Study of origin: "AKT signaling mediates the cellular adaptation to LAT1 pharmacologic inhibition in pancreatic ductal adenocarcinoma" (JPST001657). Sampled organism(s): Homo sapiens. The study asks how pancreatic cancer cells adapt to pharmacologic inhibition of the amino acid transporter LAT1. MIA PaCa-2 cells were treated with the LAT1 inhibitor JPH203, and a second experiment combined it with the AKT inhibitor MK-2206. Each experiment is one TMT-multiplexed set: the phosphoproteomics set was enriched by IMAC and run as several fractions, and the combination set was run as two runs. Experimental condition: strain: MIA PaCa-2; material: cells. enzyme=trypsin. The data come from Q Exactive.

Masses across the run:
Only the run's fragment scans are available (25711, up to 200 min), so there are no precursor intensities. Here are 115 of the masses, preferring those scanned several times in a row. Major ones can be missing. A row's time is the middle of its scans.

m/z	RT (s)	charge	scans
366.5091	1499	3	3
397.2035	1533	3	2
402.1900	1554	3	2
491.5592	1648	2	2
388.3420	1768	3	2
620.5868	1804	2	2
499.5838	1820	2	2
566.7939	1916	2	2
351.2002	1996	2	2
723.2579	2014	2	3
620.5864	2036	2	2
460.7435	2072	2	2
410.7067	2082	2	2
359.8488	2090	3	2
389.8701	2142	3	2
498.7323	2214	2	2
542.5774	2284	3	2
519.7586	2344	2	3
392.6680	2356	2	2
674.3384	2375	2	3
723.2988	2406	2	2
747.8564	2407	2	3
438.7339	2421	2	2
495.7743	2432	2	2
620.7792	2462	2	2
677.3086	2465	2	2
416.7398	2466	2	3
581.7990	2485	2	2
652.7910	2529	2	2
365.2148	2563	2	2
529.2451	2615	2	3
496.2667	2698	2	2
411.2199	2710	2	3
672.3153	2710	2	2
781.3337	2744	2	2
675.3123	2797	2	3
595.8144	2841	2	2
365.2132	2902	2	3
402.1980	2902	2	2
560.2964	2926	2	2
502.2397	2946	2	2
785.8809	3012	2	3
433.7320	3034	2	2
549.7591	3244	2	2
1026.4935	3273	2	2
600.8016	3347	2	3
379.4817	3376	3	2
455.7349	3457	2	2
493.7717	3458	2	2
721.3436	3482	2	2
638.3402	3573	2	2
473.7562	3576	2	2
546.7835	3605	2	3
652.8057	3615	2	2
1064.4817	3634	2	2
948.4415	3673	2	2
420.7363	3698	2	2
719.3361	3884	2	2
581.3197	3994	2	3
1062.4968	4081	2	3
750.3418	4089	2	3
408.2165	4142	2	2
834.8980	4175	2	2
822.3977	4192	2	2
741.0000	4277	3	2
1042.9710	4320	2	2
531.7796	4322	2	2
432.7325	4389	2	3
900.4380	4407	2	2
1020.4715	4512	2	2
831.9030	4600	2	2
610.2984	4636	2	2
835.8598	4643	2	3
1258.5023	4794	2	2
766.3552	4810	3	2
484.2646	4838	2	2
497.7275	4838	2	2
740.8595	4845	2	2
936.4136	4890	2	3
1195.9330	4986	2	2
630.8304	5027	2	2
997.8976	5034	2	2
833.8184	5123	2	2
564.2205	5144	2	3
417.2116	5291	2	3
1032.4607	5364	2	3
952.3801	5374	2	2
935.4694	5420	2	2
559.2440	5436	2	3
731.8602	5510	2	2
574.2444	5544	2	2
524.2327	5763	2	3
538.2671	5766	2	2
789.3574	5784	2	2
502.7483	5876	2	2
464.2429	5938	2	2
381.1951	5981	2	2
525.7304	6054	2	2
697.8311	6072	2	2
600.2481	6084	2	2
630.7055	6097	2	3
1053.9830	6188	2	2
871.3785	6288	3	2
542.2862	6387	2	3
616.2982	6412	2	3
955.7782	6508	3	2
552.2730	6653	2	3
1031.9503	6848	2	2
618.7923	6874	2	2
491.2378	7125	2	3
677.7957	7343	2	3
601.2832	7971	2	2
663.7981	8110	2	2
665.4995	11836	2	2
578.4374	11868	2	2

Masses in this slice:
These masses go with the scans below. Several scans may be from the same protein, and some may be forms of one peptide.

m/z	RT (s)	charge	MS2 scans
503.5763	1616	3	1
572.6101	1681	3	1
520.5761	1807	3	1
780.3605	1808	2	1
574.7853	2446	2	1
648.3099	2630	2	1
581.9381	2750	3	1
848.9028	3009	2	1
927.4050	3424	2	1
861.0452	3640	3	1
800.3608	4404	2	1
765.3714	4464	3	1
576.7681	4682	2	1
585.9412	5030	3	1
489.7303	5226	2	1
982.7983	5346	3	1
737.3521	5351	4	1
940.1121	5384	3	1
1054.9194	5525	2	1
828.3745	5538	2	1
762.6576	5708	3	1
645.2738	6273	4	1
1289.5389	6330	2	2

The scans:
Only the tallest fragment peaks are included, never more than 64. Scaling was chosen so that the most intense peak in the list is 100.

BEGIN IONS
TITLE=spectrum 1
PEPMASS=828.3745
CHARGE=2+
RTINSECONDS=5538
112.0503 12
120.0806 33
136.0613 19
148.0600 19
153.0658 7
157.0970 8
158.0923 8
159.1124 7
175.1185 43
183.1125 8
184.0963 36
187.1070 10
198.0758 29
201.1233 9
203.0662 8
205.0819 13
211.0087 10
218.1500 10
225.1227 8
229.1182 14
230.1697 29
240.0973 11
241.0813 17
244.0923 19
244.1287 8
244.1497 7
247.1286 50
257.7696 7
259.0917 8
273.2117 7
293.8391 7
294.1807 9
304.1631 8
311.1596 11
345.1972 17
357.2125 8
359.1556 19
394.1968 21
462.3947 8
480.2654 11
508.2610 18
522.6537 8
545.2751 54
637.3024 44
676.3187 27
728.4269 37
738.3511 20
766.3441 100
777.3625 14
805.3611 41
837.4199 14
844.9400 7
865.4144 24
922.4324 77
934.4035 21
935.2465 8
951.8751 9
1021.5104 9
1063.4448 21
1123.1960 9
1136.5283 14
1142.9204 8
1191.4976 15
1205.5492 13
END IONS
Sequence: (tmt)-DYEEVGVDSVEGE
P(correct): 99%
Assigned peaks: 148.06 [y1]; 205.08 [y2]; 345.20 [b1]; 508.26 [b2]; 637.30 [b3]; 766.34 [b4]; 865.41 [b5]; 922.43 [b6]; 1021.51 [b7]; 1136.53 [b8]; 1205.55 [b9-H2O]; 480.27 [a2]; 738.35 [a4]; 837.42 [a5]; 359.16 [int. GVDS]; 230.17 [tag ion]

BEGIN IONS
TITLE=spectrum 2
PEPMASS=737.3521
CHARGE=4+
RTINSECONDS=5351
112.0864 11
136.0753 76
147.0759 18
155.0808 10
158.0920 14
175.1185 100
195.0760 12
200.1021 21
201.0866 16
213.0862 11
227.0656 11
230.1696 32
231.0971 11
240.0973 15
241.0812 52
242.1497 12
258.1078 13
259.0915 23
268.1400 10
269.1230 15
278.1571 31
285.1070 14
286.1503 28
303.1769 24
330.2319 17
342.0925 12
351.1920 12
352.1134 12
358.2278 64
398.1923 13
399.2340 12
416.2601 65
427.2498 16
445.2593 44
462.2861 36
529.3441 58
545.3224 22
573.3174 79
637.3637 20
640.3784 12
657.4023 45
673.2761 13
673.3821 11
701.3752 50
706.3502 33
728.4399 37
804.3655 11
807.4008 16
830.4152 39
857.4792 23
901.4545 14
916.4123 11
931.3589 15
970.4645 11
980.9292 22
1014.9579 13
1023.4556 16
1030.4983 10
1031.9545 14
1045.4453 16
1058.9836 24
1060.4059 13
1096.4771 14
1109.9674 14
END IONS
Sequence: (tmt)-QSQQEAEEEEREEEEEAQIIQR
P(correct): 99%
Assigned peaks: 175.12 [y1]; 303.18 [y2]; 416.26 [y3]; 529.34 [y4]; 657.40 [y5]; 728.44 [y6]; 857.48 [y7]; 1023.46 [y16²⁺]; 1058.98 [y17²⁺]; 358.23 [b1]; 445.26 [b2]; 573.32 [b3]; 701.38 [b4]; 830.42 [b5]; 901.45 [b6]; 1030.50 [b7]; 916.41 [b13²⁺]; 980.93 [b14²⁺]; 1045.45 [b15²⁺]; 1109.97 [b16²⁺]; 158.09 [y1-NH3]; 286.15 [y2-NH3]; 399.23 [y3-NH3]; 640.38 [y5-NH3]; 1014.96 [y16-NH3²⁺]; 427.25 [b2-H2O]; 330.23 [a1]; 545.32 [a3]; 673.38 [a4]; 200.10 [int. AQ]; 201.09 [int. EA]; 231.10 [int. EE-CO]; 240.10 [int. QE-H2O]; 241.08 [int. EE-H2O]; 242.15 [int. QI]; 258.11 [int. QE]; 259.09 [int. EE]; 112.09 [Imm-R-NH3]; 230.17 [tag ion]

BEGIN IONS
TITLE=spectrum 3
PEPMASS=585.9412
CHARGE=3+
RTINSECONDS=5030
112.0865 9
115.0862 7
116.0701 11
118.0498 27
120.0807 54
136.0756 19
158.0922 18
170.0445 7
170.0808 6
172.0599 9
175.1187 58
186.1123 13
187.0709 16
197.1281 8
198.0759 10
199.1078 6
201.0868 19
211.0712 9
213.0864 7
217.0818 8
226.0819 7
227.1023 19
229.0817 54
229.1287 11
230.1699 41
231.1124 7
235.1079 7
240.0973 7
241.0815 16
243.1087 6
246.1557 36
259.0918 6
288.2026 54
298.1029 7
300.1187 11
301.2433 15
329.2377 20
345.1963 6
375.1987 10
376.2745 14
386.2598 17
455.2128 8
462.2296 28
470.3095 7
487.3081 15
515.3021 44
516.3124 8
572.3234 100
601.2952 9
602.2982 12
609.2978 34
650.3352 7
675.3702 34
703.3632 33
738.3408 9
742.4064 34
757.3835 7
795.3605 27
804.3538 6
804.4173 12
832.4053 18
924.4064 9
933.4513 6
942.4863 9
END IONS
Sequence: (tmt)-VGEGMEEGEFSEAR
P(correct): 99%
Assigned peaks: 175.12 [y1]; 246.16 [y2]; 375.20 [y3]; 462.23 [y4]; 609.30 [y5]; 738.34 [y6]; 795.36 [y7]; 924.41 [y8]; 329.24 [b1]; 386.26 [b2]; 515.30 [b3]; 572.32 [b4]; 703.36 [b5]; 832.41 [b6]; 158.09 [y1-NH3]; 229.13 [y2-NH3]; 301.24 [a1]; 487.31 [a3]; 675.37 [a5]; 187.07 [int. GE]; 201.09 [int. EA]; 217.08 [int. SE]; 235.11 [int. FS]; 241.08 [int. EE-H2O]; 259.09 [int. EE]; 112.09 [Imm-R-NH3]; 120.08 [Imm-F]; 230.17 [tag ion]

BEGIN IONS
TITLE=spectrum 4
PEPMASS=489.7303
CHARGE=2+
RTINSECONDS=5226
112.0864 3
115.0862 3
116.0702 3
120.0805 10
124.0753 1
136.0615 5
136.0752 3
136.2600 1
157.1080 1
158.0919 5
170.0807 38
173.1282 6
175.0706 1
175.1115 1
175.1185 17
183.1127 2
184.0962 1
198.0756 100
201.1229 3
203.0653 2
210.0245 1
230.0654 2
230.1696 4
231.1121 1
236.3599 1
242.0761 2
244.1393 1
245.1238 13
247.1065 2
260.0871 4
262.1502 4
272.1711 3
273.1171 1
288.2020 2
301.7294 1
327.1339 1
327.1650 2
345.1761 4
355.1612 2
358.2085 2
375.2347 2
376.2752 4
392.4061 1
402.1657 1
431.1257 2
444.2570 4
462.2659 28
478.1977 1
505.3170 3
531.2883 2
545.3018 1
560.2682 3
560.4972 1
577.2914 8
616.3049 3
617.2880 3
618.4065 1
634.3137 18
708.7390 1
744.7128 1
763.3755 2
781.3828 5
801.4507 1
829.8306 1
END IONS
Sequence: (ac)-ASGSGDSVTR
P(correct): 70%
Assigned peaks: 175.12 [y1]; 375.23 [y3]; 462.27 [y4]; 577.29 [y5]; 634.31 [y6]; 157.11 [y1-H2O]; 158.09 [y1-NH3]; 358.21 [y3-NH3]; 444.26 [y4-H2O]; 560.27 [y5-NH3]; 616.30 [y6-H2O]; 617.29 [y6-NH3]; 242.08 [int. SGD-H2O]; 260.09 [int. SGD]; 112.09 [Imm-R-NH3]

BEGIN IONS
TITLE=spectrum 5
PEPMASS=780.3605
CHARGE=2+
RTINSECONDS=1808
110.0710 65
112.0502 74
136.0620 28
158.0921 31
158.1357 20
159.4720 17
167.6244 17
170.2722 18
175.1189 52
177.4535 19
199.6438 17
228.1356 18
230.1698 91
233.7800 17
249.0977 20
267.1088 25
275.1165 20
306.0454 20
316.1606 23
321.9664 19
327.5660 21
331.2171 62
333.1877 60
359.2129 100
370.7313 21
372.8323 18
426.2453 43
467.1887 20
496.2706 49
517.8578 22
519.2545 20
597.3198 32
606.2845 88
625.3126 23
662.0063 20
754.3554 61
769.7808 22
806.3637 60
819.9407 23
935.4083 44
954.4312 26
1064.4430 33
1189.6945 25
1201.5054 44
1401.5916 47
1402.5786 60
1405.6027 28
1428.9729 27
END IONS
Sequence: (tmt)-EHEEAESGEGTR
P(correct): 99%
Assigned peaks: 175.12 [y1]; 333.19 [y3]; 519.25 [y5]; 606.28 [y6]; 806.36 [y8]; 935.41 [y9]; 1064.44 [y10]; 1201.51 [y11]; 359.21 [b1]; 496.27 [b2]; 625.31 [b3]; 754.36 [b4]; 954.43 [b6]; 158.09 [y1-NH3]; 316.16 [y3-NH3]; 331.22 [a1]; 597.32 [a3]; 249.10 [int. HE-H2O]; 267.11 [int. HE]; 467.19 [int. HEEA]; 110.07 [Imm-H]; 230.17 [tag ion]

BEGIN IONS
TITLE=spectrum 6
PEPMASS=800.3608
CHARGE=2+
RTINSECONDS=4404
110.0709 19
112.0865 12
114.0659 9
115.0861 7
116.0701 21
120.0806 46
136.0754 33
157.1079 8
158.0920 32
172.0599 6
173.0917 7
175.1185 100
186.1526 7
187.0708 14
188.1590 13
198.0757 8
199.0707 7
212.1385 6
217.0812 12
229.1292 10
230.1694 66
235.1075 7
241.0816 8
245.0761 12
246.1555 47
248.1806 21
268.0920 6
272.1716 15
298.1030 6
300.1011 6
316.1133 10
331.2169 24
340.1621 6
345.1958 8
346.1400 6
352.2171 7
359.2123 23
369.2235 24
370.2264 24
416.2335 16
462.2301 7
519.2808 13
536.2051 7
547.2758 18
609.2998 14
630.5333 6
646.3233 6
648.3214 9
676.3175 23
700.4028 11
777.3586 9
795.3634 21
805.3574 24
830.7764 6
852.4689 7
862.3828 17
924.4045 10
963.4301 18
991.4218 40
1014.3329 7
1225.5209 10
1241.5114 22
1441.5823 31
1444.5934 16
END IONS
Compared with scan 3, the neutral mass is about 156.09 Da lighter. Recurring here: scan 3's y1, y2, y4, y5, y7 and y8. Moved by the same mass: that scan's b3 to 359.21 (b1 here), b4 to 416.23 (b2 here), b5 to 547.28 (b3 here), b6 to 676.32 (b4 here).
Sequence: (tmt)-EGMEEGEFSEAR
P(correct): 99%
Assigned peaks: 175.12 [y1]; 246.16 [y2]; 462.23 [y4]; 609.30 [y5]; 795.36 [y7]; 924.40 [y8]; 1241.51 [y11]; 359.21 [b1]; 416.23 [b2]; 547.28 [b3]; 676.32 [b4]; 805.36 [b5]; 862.38 [b6]; 991.42 [b7]; 1225.52 [b9]; 157.11 [y1-H2O]; 158.09 [y1-NH3]; 229.13 [y2-NH3]; 777.36 [y7-H2O]; 331.22 [a1]; 519.28 [a3]; 648.32 [a4]; 963.43 [a7]; 187.07 [int. EG]; 199.07 [int. SE-H2O]; 217.08 [int. SE]; 235.11 [int. FS]; 298.10 [int. EEG-H2O]; 316.11 [int. EEG]; 112.09 [Imm-R-NH3]; 120.08 [Imm-F]; 230.17 [tag ion]

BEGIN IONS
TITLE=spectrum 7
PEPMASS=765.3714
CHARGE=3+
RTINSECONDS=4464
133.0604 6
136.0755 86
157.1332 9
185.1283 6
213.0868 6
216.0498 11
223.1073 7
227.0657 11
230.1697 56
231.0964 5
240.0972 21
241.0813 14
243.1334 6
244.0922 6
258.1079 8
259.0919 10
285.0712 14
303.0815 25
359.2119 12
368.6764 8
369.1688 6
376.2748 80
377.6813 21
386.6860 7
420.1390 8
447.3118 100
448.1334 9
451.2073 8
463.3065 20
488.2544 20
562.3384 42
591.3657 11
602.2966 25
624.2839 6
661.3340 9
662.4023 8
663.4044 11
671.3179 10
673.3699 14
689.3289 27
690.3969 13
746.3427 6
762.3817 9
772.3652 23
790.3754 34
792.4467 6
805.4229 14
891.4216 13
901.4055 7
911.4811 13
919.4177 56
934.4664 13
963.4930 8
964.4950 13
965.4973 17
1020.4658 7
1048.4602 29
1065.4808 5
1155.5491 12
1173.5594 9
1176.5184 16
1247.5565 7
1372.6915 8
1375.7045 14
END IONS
Sequence: (tmt)-EENSTEEQALEDQN(deam)AK(tmt)
P(correct): 99%
Assigned peaks: 376.27 [y1]; 447.31 [y2]; 562.34 [y3]; 690.40 [y4]; 805.42 [y5]; 934.47 [y6]; 359.21 [b1]; 488.25 [b2]; 602.30 [b3]; 689.33 [b4]; 790.38 [b5]; 919.42 [b6]; 1048.46 [b7]; 1176.52 [b8]; 1247.56 [b9]; 673.37 [y4-NH3]; 671.32 [b4-H2O]; 772.37 [b5-H2O]; 901.41 [b6-H2O]; 661.33 [a4]; 762.38 [a5]; 891.42 [a6]; 1020.47 [a7]; 157.13 [int. AL-CO]; 185.13 [int. AL]; 213.09 [int. TE-H2O]; 231.10 [int. TE]; 240.10 [int. EQ-H2O]; 241.08 [int. EE-H2O]; 243.13 [int. LE]; 244.09 [int. EN]; 258.11 [int. EQ]; 259.09 [int. EE]; 230.17 [tag ion]

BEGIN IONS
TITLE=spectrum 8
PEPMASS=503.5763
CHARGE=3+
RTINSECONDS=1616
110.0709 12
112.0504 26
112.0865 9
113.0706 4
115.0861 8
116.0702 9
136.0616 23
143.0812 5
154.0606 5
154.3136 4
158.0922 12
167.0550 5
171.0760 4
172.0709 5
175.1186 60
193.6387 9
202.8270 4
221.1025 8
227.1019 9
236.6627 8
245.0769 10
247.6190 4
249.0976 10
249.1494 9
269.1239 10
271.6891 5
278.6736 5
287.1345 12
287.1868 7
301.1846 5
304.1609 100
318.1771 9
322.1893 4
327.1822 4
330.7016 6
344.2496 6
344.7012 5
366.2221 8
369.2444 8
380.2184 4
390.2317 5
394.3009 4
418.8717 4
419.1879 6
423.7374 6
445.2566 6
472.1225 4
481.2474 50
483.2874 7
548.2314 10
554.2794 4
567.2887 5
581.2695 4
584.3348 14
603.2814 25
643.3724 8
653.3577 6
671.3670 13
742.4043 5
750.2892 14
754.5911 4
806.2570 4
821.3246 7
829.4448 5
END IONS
Sequence: (tmt)-RNTSASDEDER
P(correct): 99%
Assigned peaks: 175.12 [y1]; 304.16 [y2]; 419.19 [y3]; 548.23 [y4]; 750.29 [y6]; 821.32 [y7]; 193.64 [b1²⁺]; 301.18 [b3²⁺]; 344.70 [b4²⁺]; 380.22 [b5²⁺]; 423.74 [b6²⁺]; 481.25 [b7²⁺]; 603.28 [b9²⁺]; 158.09 [y1-NH3]; 287.13 [y2-NH3]; 483.29 [b2-NH3]; 584.33 [b3-NH3]; 671.37 [b4-NH3]; 742.40 [b5-NH3]; 245.08 [int. DE]; 112.09 [Imm-R-NH3]

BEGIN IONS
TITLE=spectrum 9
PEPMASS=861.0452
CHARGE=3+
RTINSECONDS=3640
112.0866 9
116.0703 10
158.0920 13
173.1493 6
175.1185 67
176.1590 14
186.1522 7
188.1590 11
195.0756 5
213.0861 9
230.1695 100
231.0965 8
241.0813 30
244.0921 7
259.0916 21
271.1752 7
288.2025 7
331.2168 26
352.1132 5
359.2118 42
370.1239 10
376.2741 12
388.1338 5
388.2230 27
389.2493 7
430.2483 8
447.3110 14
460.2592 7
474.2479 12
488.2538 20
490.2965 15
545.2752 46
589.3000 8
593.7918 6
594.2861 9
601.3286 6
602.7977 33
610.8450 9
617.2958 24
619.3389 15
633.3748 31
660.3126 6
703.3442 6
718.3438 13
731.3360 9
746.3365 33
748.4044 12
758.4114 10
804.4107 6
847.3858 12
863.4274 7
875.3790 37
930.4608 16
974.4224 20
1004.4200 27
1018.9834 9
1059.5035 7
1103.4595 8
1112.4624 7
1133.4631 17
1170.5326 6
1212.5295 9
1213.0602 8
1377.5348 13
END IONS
Sequence: (tmt)-EEEEEEEEDQEGDRETTIR
P(correct): 99%
Assigned peaks: 175.12 [y1]; 288.20 [y2]; 389.25 [y3]; 490.30 [y4]; 619.34 [y5]; 388.22 [y6²⁺]; 474.25 [y8²⁺]; 602.80 [y10²⁺]; 660.31 [y11²⁺]; 359.21 [b1]; 488.25 [b2]; 617.30 [b3]; 746.34 [b4]; 875.38 [b5]; 1004.42 [b6]; 1133.46 [b7]; 1377.53 [b9]; 158.09 [y1-NH3]; 271.18 [y2-NH3]; 601.33 [y5-H2O]; 758.41 [y6-NH3]; 930.46 [y8-NH3]; 1059.50 [y9-NH3]; 593.79 [y10-H2O²⁺]; 594.29 [y10-NH3²⁺]; 331.22 [a1]; 460.26 [a2]; 589.30 [a3]; 718.34 [a4]; 847.39 [a5]; 213.09 [int. ET-H2O]; 231.10 [int. ET]; 241.08 [int. EE-H2O]; 244.09 [int. DQ]; 259.09 [int. EE]; 370.12 [int. EEE-H2O]; 388.13 [int. EEE]; 112.09 [Imm-R-NH3]; 230.17 [tag ion]
Likely also present: (tmt)-EADGEQDEEEK(tmt)DDGEAK(tmt) (3+, m/z 861.08): 376.27 [y1]; 430.25 [b2]; 447.31 [y2]; 545.28 [b3]; 633.37 [y4]; 731.34 [b5]; 748.40 [y5]; 863.43 [y6]; 974.42 [b7]; 1103.46 [b8]

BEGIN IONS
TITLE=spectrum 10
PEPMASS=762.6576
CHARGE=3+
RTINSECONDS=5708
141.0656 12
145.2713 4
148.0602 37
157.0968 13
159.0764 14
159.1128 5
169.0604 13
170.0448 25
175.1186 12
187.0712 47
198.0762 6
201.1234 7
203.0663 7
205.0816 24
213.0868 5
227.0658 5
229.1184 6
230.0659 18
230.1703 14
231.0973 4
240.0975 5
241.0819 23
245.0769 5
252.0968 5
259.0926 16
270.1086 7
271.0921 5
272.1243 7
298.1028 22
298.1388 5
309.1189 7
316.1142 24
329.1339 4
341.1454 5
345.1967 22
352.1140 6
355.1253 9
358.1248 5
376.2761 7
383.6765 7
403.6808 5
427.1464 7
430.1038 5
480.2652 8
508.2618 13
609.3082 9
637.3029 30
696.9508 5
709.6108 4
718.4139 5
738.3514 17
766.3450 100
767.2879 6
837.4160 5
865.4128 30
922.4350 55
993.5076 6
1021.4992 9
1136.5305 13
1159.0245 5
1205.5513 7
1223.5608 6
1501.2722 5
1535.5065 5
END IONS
Compared with scan 1, this peptide measures about 630.22 Da heavier. Recurring here: that scan's b3, b4, b5, b6, b7, b8, y1 and y2.
Sequence: (tmt)-DYEEVGVDSVEGEGEEEGE
P(correct): 99%
Assigned peaks: 148.06 [y1]; 205.08 [y2]; 345.20 [b1]; 508.26 [b2]; 637.30 [b3]; 766.35 [b4]; 865.41 [b5]; 922.44 [b6]; 1021.50 [b7]; 1136.53 [b8]; 1223.56 [b9]; 187.07 [y2-H2O]; 316.11 [y3-H2O]; 1205.55 [b9-H2O]; 480.27 [a2]; 609.31 [a3]; 738.35 [a4]; 837.42 [a5]; 993.51 [a7]; 157.10 [int. VG]; 201.12 [int. EV-CO]; 203.07 [int. DS]; 229.12 [int. EV]; 231.10 [int. EE-CO]; 241.08 [int. EE-H2O]; 259.09 [int. EE]; 272.12 [int. GVD]; 230.17 [tag ion]

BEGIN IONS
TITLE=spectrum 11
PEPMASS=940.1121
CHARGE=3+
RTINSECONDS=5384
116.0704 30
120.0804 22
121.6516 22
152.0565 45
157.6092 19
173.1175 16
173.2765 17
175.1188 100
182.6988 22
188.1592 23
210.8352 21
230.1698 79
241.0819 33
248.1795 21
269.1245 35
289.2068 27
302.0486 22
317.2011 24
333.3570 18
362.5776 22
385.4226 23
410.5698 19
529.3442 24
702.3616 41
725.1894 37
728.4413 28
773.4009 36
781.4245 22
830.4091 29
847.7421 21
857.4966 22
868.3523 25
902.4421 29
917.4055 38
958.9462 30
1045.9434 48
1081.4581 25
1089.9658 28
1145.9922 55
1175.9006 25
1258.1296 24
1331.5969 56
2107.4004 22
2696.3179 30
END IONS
Compared with scan 2, the neutral mass is about 128.06 Da lighter. Shared peaks include that scan's y1, y4 and y6. Shifted by that mass, divided by the ion's charge: that scan's b2 to 317.20 (b1 here), b5 to 702.36 (b4 here), b6 to 773.40 (b5 here), b7 to 902.44 (b6 here), b16²⁺ to 1045.94 (b15²⁺ here).
Sequence: (tmt)-SQQEAEEEEREEEEEAQIIQR
P(correct): 90%
Assigned peaks: 175.12 [y1]; 529.34 [y4]; 728.44 [y6]; 958.95 [y15²⁺]; 317.20 [b1]; 702.36 [b4]; 773.40 [b5]; 902.44 [b6]; 1045.94 [b15²⁺]; 1081.46 [b16²⁺]; 289.21 [a1]; 230.17 [tag ion]

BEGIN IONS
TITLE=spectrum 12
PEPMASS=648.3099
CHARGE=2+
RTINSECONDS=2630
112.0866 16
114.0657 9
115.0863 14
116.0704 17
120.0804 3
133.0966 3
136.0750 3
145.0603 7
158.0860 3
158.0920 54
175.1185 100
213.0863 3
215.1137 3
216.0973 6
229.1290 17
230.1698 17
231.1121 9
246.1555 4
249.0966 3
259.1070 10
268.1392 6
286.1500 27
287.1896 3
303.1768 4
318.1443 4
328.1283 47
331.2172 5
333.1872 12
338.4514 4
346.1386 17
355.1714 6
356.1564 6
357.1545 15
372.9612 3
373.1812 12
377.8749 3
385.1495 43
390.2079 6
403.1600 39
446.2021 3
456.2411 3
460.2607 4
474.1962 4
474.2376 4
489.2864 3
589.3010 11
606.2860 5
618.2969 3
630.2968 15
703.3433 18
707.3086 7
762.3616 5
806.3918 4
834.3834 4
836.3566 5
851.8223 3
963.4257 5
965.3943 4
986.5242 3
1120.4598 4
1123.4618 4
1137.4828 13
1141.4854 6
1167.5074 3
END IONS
Sequence: (tmt)-TEENMEGTR
P(correct): 99%
Assigned peaks: 175.12 [y1]; 333.19 [y3]; 707.31 [y6]; 836.36 [y7]; 965.39 [y8]; 331.22 [b1]; 460.26 [b2]; 589.30 [b3]; 703.34 [b4]; 834.38 [b5]; 963.43 [b6]; 158.09 [y1-NH3]; 474.20 [y8-H2O²⁺]; 806.39 [a5]; 112.09 [Imm-R-NH3]; 230.17 [tag ion]

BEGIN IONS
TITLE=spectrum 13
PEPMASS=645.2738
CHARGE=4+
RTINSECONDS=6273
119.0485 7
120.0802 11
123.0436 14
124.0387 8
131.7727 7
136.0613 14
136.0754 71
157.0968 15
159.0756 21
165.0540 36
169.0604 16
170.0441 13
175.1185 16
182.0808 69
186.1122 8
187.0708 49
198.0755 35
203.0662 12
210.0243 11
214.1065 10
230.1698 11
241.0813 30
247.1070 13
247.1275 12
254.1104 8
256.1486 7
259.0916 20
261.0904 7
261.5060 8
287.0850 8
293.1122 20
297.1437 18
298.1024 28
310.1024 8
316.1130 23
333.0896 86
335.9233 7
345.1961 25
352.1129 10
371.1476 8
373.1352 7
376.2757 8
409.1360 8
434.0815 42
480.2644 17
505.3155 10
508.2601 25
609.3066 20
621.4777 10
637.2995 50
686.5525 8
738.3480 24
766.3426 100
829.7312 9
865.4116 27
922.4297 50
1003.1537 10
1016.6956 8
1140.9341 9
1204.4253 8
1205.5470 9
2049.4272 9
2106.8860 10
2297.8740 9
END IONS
Compared with scan 10, this peptide measures about 292.12 Da heavier. Recurring here: that scan's b1, b2, b3, b4, b5 and b6.
Sequence: (tmt)-DYEEVGVDSVEGEGEEEGEEY
P(correct): 90%
Assigned peaks: 182.08 [y1]; 345.20 [b1]; 508.26 [b2]; 637.30 [b3]; 766.34 [b4]; 865.41 [b5]; 922.43 [b6]; 293.11 [y2-H2O]; 1205.55 [b9-H2O]; 480.26 [a2]; 609.31 [a3]; 738.35 [a4]; 298.10 [int. EGE-H2O]; 316.11 [int. EGE]; 373.14 [int. EGEG]; 136.08 [Imm-Y]; 230.17 [tag ion]

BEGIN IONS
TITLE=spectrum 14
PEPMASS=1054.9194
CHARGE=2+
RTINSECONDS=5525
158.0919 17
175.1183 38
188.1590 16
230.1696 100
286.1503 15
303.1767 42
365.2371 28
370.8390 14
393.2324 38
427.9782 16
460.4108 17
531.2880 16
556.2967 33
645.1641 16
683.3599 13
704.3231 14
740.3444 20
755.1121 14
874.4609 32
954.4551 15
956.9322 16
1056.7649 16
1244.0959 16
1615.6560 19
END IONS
Sequence: (tmt)-YYS(ph)DS(ph)DDELTVEQR
P(correct): 90%
Assigned peaks: 175.12 [y1]; 303.18 [y2]; 531.29 [y4]; 874.46 [y7]; 393.23 [b1]; 556.30 [b2]; 158.09 [y1-NH3]; 286.15 [y2-NH3]; 740.34 [b4-H3PO4]; 365.24 [a1]; 230.17 [tag ion]

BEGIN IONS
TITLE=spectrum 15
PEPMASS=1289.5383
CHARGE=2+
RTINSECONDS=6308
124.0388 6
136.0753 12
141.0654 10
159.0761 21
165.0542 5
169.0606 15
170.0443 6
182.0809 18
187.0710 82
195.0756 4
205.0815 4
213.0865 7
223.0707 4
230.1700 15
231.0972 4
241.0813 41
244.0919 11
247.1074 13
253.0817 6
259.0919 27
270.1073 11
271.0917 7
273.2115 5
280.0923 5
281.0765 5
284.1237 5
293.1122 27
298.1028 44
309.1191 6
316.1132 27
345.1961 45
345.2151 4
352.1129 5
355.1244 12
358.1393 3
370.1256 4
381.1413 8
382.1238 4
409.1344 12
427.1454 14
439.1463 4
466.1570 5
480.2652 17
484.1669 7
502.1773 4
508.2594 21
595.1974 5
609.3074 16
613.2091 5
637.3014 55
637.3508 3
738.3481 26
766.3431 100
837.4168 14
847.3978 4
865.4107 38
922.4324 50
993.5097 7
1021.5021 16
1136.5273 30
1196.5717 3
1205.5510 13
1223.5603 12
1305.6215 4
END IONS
Same neutral mass as scan 13, in a different charge state. The peaks in common include scan 13's b1, b2, b3, b4, b5, b6 and y1.
Sequence: (tmt)-DYEEVGVDSVEGEGEEEGEEY
P(correct): 99%
Assigned peaks: 182.08 [y1]; 345.20 [b1]; 508.26 [b2]; 637.30 [b3]; 766.34 [b4]; 865.41 [b5]; 922.43 [b6]; 1021.50 [b7]; 1136.53 [b8]; 1223.56 [b9]; 293.11 [y2-H2O]; 847.40 [b5-H2O]; 1205.55 [b9-H2O]; 480.27 [a2]; 609.31 [a3]; 738.35 [a4]; 837.42 [a5]; 993.51 [a7]; 159.08 [int. EG-CO]; 169.06 [int. EG-H2O]; 187.07 [int. EG]; 231.10 [int. EE-CO]; 241.08 [int. EE-H2O]; 244.09 [int. GEG]; 259.09 [int. EE]; 298.10 [int. EGE-H2O]; 316.11 [int. EGE]; 136.08 [Imm-Y]; 230.17 [tag ion]

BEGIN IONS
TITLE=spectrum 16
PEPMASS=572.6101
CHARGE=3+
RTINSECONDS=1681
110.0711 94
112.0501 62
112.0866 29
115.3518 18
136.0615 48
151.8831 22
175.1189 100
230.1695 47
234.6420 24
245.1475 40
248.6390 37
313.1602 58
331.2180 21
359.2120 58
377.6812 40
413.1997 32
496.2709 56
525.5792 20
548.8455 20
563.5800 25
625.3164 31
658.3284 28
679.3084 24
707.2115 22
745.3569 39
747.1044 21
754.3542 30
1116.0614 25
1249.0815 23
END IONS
Compared with scan 5, the neutral mass is about 156.10 Da heavier. The peaks in common include that scan's b1, b2, b3, b4 and y1.
Sequence: (tmt)-EHEEAESGEGTRR
P(correct): 99%
Assigned peaks: 175.12 [y1]; 331.22 [y2]; 245.15 [y4²⁺]; 679.31 [y12²⁺]; 359.21 [b1]; 496.27 [b2]; 248.64 [b2²⁺]; 625.32 [b3]; 313.16 [b3²⁺]; 754.35 [b4]; 377.68 [b4²⁺]; 413.20 [b5²⁺]; 658.33 [y6-NH3]; 745.36 [y7-NH3]; 110.07 [Imm-H]; 112.09 [Imm-R-NH3]; 230.17 [tag ion]

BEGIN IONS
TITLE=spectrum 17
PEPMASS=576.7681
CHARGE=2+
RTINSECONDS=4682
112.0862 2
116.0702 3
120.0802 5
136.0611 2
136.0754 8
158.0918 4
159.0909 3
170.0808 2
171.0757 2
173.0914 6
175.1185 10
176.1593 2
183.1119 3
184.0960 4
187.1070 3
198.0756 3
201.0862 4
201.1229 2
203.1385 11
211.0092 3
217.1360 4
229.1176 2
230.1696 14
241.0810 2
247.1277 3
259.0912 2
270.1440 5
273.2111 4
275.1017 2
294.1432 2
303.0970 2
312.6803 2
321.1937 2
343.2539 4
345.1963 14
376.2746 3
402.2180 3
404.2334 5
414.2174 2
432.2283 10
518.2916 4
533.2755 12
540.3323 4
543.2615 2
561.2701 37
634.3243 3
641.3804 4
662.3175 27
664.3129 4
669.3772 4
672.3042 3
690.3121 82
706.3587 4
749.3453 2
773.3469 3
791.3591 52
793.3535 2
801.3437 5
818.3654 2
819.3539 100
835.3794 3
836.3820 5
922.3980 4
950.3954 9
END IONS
Sequence: (tmt)-DSEEEMLA
P(correct): 98%
Assigned peaks: 203.14 [y2]; 345.20 [b1]; 432.23 [b2]; 561.27 [b3]; 690.31 [b4]; 819.35 [b5]; 950.40 [b6]; 414.22 [b2-H2O]; 543.26 [b3-H2O]; 672.30 [b4-H2O]; 801.34 [b5-H2O]; 404.23 [a2]; 533.28 [a3]; 662.32 [a4]; 791.36 [a5]; 922.40 [a6]; 241.08 [int. EE-H2O]; 259.09 [int. EE]; 230.17 [tag ion]

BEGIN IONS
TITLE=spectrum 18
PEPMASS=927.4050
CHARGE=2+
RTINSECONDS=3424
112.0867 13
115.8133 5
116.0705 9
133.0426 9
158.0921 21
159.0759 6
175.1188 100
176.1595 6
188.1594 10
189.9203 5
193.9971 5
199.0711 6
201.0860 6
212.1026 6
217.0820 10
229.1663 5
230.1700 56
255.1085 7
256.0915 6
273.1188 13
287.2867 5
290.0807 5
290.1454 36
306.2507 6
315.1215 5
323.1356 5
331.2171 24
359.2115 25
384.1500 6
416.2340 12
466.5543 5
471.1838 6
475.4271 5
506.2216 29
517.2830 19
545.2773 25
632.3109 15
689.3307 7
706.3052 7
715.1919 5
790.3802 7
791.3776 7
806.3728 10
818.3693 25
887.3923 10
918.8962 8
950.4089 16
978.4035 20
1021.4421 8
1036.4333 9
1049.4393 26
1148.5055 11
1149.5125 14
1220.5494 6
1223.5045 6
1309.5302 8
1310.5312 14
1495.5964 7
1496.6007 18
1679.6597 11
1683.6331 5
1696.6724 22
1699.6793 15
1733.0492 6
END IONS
Sequence: (tmt)-EGESGEC(cam)AVAESEDR
P(correct): 99%
Assigned peaks: 175.12 [y1]; 290.15 [y2]; 506.22 [y4]; 706.31 [y6]; 1036.43 [y9]; 1309.53 [y12]; 1495.60 [y14]; 359.21 [b1]; 416.23 [b2]; 545.28 [b3]; 632.31 [b4]; 689.33 [b5]; 818.37 [b6]; 978.40 [b7]; 1049.44 [b8]; 1148.51 [b9]; 158.09 [y1-NH3]; 273.12 [y2-NH3]; 331.22 [a1]; 517.28 [a3]; 790.38 [a6]; 950.41 [a7]; 1021.44 [a8]; 918.90 [precursor-NH3²⁺]; 199.07 [int. ES-H2O]; 201.09 [int. AE]; 217.08 [int. ES]; 290.08 [int. EC(cam)]; 112.09 [Imm-R-NH3]; 133.04 [Imm-C(cam)]; 230.17 [tag ion]; 791.38 [a6 13C]; 1149.51 [b9 13C]

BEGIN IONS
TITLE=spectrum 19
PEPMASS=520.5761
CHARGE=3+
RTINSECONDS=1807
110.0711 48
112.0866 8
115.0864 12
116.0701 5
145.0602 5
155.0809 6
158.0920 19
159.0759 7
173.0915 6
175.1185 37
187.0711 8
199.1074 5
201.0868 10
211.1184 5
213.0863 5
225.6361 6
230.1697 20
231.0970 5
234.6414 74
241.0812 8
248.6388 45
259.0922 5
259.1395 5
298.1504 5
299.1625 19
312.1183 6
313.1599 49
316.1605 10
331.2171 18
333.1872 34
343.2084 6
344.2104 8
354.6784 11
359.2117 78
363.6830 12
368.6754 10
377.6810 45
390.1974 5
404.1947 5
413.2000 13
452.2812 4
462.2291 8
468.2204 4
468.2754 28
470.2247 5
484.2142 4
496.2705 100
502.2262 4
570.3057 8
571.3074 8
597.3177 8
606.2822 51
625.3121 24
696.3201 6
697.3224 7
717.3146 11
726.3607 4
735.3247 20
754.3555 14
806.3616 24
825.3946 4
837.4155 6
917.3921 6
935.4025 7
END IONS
The same neutral mass as scan 5, at another charge and at about the same time. Shared peaks include scan 5's b2, b3, b4, y1, y3, y6, y8 and y9.
Sequence: (tmt)-EHEEAESGEGTR
P(correct): 99%
Assigned peaks: 175.12 [y1]; 333.19 [y3]; 462.23 [y4]; 606.28 [y6]; 735.32 [y7]; 806.36 [y8]; 935.40 [y9]; 359.21 [b1]; 496.27 [b2]; 248.64 [b2²⁺]; 625.31 [b3]; 313.16 [b3²⁺]; 754.36 [b4]; 377.68 [b4²⁺]; 825.39 [b5]; 413.20 [b5²⁺]; 158.09 [y1-NH3]; 259.14 [y2-NH3]; 316.16 [y3-NH3]; 502.23 [y5-NH3]; 717.31 [y7-H2O]; 917.39 [y9-H2O]; 368.68 [b4-H2O²⁺]; 404.19 [b5-H2O²⁺]; 331.22 [a1]; 468.28 [a2]; 597.32 [a3]; 726.36 [a4]; 145.06 [int. SG]; 159.08 [int. GT]; 173.09 [int. EA-CO]; 187.07 [int. GE]; 201.09 [int. EA]; 231.10 [int. EE-CO]; 241.08 [int. EE-H2O]; 259.09 [int. EE]; 110.07 [Imm-H]; 112.09 [Imm-R-NH3]; 230.17 [tag ion]

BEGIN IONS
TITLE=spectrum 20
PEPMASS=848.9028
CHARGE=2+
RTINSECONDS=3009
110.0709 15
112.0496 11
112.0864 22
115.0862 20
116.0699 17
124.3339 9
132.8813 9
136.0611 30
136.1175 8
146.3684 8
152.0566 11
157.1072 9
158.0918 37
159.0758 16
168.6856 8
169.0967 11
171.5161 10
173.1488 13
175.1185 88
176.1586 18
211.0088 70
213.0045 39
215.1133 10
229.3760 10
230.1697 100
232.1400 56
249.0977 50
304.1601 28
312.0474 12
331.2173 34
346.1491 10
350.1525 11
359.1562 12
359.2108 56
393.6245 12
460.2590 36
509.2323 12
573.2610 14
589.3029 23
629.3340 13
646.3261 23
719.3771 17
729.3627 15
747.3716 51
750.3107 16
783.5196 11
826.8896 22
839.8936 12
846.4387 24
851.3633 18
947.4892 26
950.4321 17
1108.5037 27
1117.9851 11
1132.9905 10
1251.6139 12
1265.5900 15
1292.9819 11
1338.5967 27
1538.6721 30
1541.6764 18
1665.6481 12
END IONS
Sequence: (tmt)-ETEGTVTC(cam)TGAEGR
P(correct): 99%
Assigned peaks: 175.12 [y1]; 232.14 [y2]; 750.31 [y7]; 851.36 [y8]; 950.43 [y9]; 1108.50 [y11]; 1338.60 [y13]; 359.21 [b1]; 460.26 [b2]; 589.30 [b3]; 646.33 [b4]; 747.37 [b5]; 846.44 [b6]; 947.49 [b7]; 1265.59 [b10]; 157.11 [y1-H2O]; 158.09 [y1-NH3]; 215.11 [y2-NH3]; 573.26 [y6-NH3]; 729.36 [b5-H2O]; 331.22 [a1]; 719.38 [a5]; 839.89 [precursor-H2O²⁺]; 159.08 [int. GT]; 359.16 [int. TGAE]; 112.09 [Imm-R-NH3]; 230.17 [tag ion]

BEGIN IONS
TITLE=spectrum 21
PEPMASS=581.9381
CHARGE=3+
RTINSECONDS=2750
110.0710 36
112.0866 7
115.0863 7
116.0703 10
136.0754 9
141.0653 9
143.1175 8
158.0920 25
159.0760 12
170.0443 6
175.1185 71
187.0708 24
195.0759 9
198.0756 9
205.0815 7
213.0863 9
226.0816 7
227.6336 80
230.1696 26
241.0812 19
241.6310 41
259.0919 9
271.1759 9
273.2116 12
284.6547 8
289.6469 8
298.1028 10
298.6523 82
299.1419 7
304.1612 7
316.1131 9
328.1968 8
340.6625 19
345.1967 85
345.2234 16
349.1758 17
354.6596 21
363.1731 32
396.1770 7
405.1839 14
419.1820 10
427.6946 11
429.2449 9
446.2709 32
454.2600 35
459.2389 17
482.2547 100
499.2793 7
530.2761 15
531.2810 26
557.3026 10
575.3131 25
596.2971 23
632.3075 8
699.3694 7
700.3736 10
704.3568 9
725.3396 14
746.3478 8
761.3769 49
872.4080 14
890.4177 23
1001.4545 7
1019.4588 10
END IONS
Sequence: (tmt)-DHNEEEGEETGLR
P(correct): 99%
Assigned peaks: 175.12 [y1]; 345.22 [y3]; 446.27 [y4]; 575.31 [y5]; 704.36 [y6]; 761.38 [y7]; 890.42 [y8]; 1019.46 [y9]; 345.20 [b1]; 482.25 [b2]; 241.63 [b2²⁺]; 596.30 [b3]; 298.65 [b3²⁺]; 725.34 [b4]; 363.17 [b4²⁺]; 427.69 [b5²⁺]; 158.09 [y1-NH3]; 271.18 [y2-NH3]; 328.20 [y3-NH3]; 429.24 [y4-NH3]; 557.30 [y5-H2O]; 872.41 [y8-H2O]; 1001.45 [y9-H2O]; 289.65 [b3-H2O²⁺]; 354.66 [b4-NH3²⁺]; 419.18 [b5-NH3²⁺]; 454.26 [a2]; 141.07 [int. TG-H2O]; 159.08 [int. TG]; 187.07 [int. EG]; 241.08 [int. EE-H2O]; 259.09 [int. EE]; 298.10 [int. EEG-H2O]; 316.11 [int. EEG]; 110.07 [Imm-H]; 112.09 [Imm-R-NH3]; 230.17 [tag ion]

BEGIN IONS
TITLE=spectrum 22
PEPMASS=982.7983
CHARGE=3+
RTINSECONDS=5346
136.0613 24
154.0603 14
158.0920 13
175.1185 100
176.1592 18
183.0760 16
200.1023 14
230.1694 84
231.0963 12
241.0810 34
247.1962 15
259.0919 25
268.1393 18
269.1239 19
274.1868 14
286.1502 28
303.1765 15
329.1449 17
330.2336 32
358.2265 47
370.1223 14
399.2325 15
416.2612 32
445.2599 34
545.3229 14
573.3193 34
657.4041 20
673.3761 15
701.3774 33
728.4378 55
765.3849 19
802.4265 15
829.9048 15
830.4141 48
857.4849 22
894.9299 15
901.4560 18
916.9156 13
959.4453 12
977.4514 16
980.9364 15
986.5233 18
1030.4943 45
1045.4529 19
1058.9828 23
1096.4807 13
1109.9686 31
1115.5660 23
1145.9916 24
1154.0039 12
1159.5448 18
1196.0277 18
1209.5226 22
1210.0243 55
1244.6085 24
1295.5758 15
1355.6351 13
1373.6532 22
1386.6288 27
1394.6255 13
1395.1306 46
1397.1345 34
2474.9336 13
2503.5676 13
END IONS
The same neutral mass as scan 2, in a different charge state and at about the same time. Recurring here: that scan's b16²⁺, y1, y2, y3, y5, y6, y7 and y17²⁺.
Sequence: (tmt)-QSQQEAEEEEREEEEEAQIIQR
P(correct): 99%
Assigned peaks: 175.12 [y1]; 303.18 [y2]; 416.26 [y3]; 657.40 [y5]; 728.44 [y6]; 857.48 [y7]; 986.52 [y8]; 1115.57 [y9]; 1244.61 [y10]; 1373.65 [y11]; 765.38 [y12²⁺]; 829.90 [y13²⁺]; 1058.98 [y17²⁺]; 358.23 [b1]; 445.26 [b2]; 573.32 [b3]; 701.38 [b4]; 830.41 [b5]; 901.46 [b6]; 1030.49 [b7]; 1159.54 [b8]; 980.94 [b14²⁺]; 1045.45 [b15²⁺]; 1109.97 [b16²⁺]; 1209.52 [b18²⁺]; 1386.63 [b21²⁺]; 158.09 [y1-NH3]; 286.15 [y2-NH3]; 399.23 [y3-NH3]; 1355.64 [y11-H2O]; 330.23 [a1]; 545.32 [a3]; 802.43 [a5]; 200.10 [int. AQ]; 231.10 [int. EE-CO]; 241.08 [int. EE-H2O]; 259.09 [int. EE]; 329.14 [int. QEA]; 230.17 [tag ion]; 1210.02 [b18²⁺ 13C]

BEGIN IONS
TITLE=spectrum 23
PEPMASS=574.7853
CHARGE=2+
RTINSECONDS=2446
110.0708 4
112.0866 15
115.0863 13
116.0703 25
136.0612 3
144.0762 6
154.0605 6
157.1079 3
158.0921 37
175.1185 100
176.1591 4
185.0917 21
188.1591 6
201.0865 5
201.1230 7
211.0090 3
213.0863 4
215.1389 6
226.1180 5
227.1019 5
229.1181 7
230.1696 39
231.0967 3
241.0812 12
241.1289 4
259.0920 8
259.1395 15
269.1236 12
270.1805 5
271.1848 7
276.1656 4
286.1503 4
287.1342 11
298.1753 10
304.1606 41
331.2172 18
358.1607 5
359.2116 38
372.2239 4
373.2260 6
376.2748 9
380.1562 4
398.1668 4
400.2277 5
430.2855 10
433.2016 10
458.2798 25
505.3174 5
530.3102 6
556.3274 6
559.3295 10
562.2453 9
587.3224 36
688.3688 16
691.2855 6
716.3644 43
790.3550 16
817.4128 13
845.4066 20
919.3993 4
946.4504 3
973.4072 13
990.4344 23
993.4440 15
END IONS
Sequence: (tmt)-EVEEEER
P(correct): 99%
Assigned peaks: 175.12 [y1]; 304.16 [y2]; 433.20 [y3]; 562.25 [y4]; 691.29 [y5]; 790.36 [y6]; 359.21 [b1]; 458.28 [b2]; 587.32 [b3]; 716.36 [b4]; 845.41 [b5]; 157.11 [y1-H2O]; 158.09 [y1-NH3]; 286.15 [y2-H2O]; 287.13 [y2-NH3]; 331.22 [a1]; 430.29 [a2]; 559.33 [a3]; 688.37 [a4]; 817.41 [a5]; 201.12 [int. VE-CO]; 229.12 [int. VE]; 231.10 [int. EE-CO]; 241.08 [int. EE-H2O]; 259.09 [int. EE]; 358.16 [int. VEE]; 112.09 [Imm-R-NH3]; 230.17 [tag ion]

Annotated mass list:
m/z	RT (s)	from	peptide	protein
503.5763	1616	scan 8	(tmt)-RNTSASDEDER	LRRFIP1
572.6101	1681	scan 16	(tmt)-EHEEAESGEGTRR	SLC12A4
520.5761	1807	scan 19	(tmt)-EHEEAESGEGTR	SLC12A4
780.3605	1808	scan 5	(tmt)-EHEEAESGEGTR	SLC12A4
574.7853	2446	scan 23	(tmt)-EVEEEER	BOD1L1 (or a close relative)
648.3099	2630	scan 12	(tmt)-TEENMEGTR	BOD1L1
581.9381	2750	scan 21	(tmt)-DHNEEEGEETGLR	LRRFIP1
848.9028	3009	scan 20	(tmt)-ETEGTVTC(cam)TGAEGR	BOD1L1
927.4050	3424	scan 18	(tmt)-EGESGEC(cam)AVAESEDR	BOD1L1
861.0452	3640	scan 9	(tmt)-EEEEEEEEDQEGDRETTIR	PWP2
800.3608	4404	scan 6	(tmt)-EGMEEGEFSEAR	TUBA1A (or a close relative)
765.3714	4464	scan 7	(tmt)-EENSTEEQALEDQN(deam)AK(tmt)	UTP3
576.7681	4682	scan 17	(tmt)-DSEEEMLA	PWP2
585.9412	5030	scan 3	(tmt)-VGEGMEEGEFSEAR	TUBA1A (or a close relative)
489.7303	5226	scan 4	(ac)-ASGSGDSVTR (uncertain)	SYMPK, if the peptide is right
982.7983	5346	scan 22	(tmt)-QSQQEAEEEEREEEEEAQIIQR	UTP3
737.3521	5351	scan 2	(tmt)-QSQQEAEEEEREEEEEAQIIQR	UTP3
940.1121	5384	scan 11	(tmt)-SQQEAEEEEREEEEEAQIIQR	UTP3
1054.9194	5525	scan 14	(tmt)-YYS(ph)DS(ph)DDELTVEQR	BOD1L1
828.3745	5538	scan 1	(tmt)-DYEEVGVDSVEGE	TUBA1A (or a close relative)
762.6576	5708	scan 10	(tmt)-DYEEVGVDSVEGEGEEEGE	TUBA1A (or a close relative)
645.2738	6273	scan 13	(tmt)-DYEEVGVDSVEGEGEEEGEEY	TUBA1A (or a close relative)
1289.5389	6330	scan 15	(tmt)-DYEEVGVDSVEGEGEEEGEEY	TUBA1A (or a close relative)

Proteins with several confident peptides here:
- Scans 1, 3, 6, 10, 13 and 15: 5 peptides of Tubulin alpha-1A chain (TUBA1A, Q71U36). These scans cover residues 409-422 and 431-451 of its 451 residues. Each could also come from a close relative.
- Scans 2, 7, 11 and 22: 3 peptides of Something about silencing protein 10 (UTP3, Q9NQZ2). These scans cover residues 149-170 and 393-408 of its 479 residues.
- Scans 5, 16 and 19: 2 peptides of Solute carrier family 12 member 4 (SLC12A4, Q9UP95). These scans cover residues 98-110 of its 1085 residues.
- Scans 8 and 21: 2 peptides of Leucine-rich repeat flightless-interacting protein 1 (LRRFIP1, Q32MZ4). These scans cover residues 63-73 and 497-509 of its 808 residues.
- Scans 9 and 17: 2 peptides of Periodic tryptophan protein 2 homolog (PWP2, Q15269). These scans cover residues 240-258 and 912-919 of its 919 residues.
- Scans 12, 14, 18, 20 and 23: 5 peptides of Biorientation of chromosomes in cell division protein 1-like 1 (BOD1L1, Q8NFC6). These scans cover residues 480-493, 1612-1626, 1722-1735, 2101-2109 and 2760-2766 of its 3051 residues. 1 of the peptides could also come from a close relative.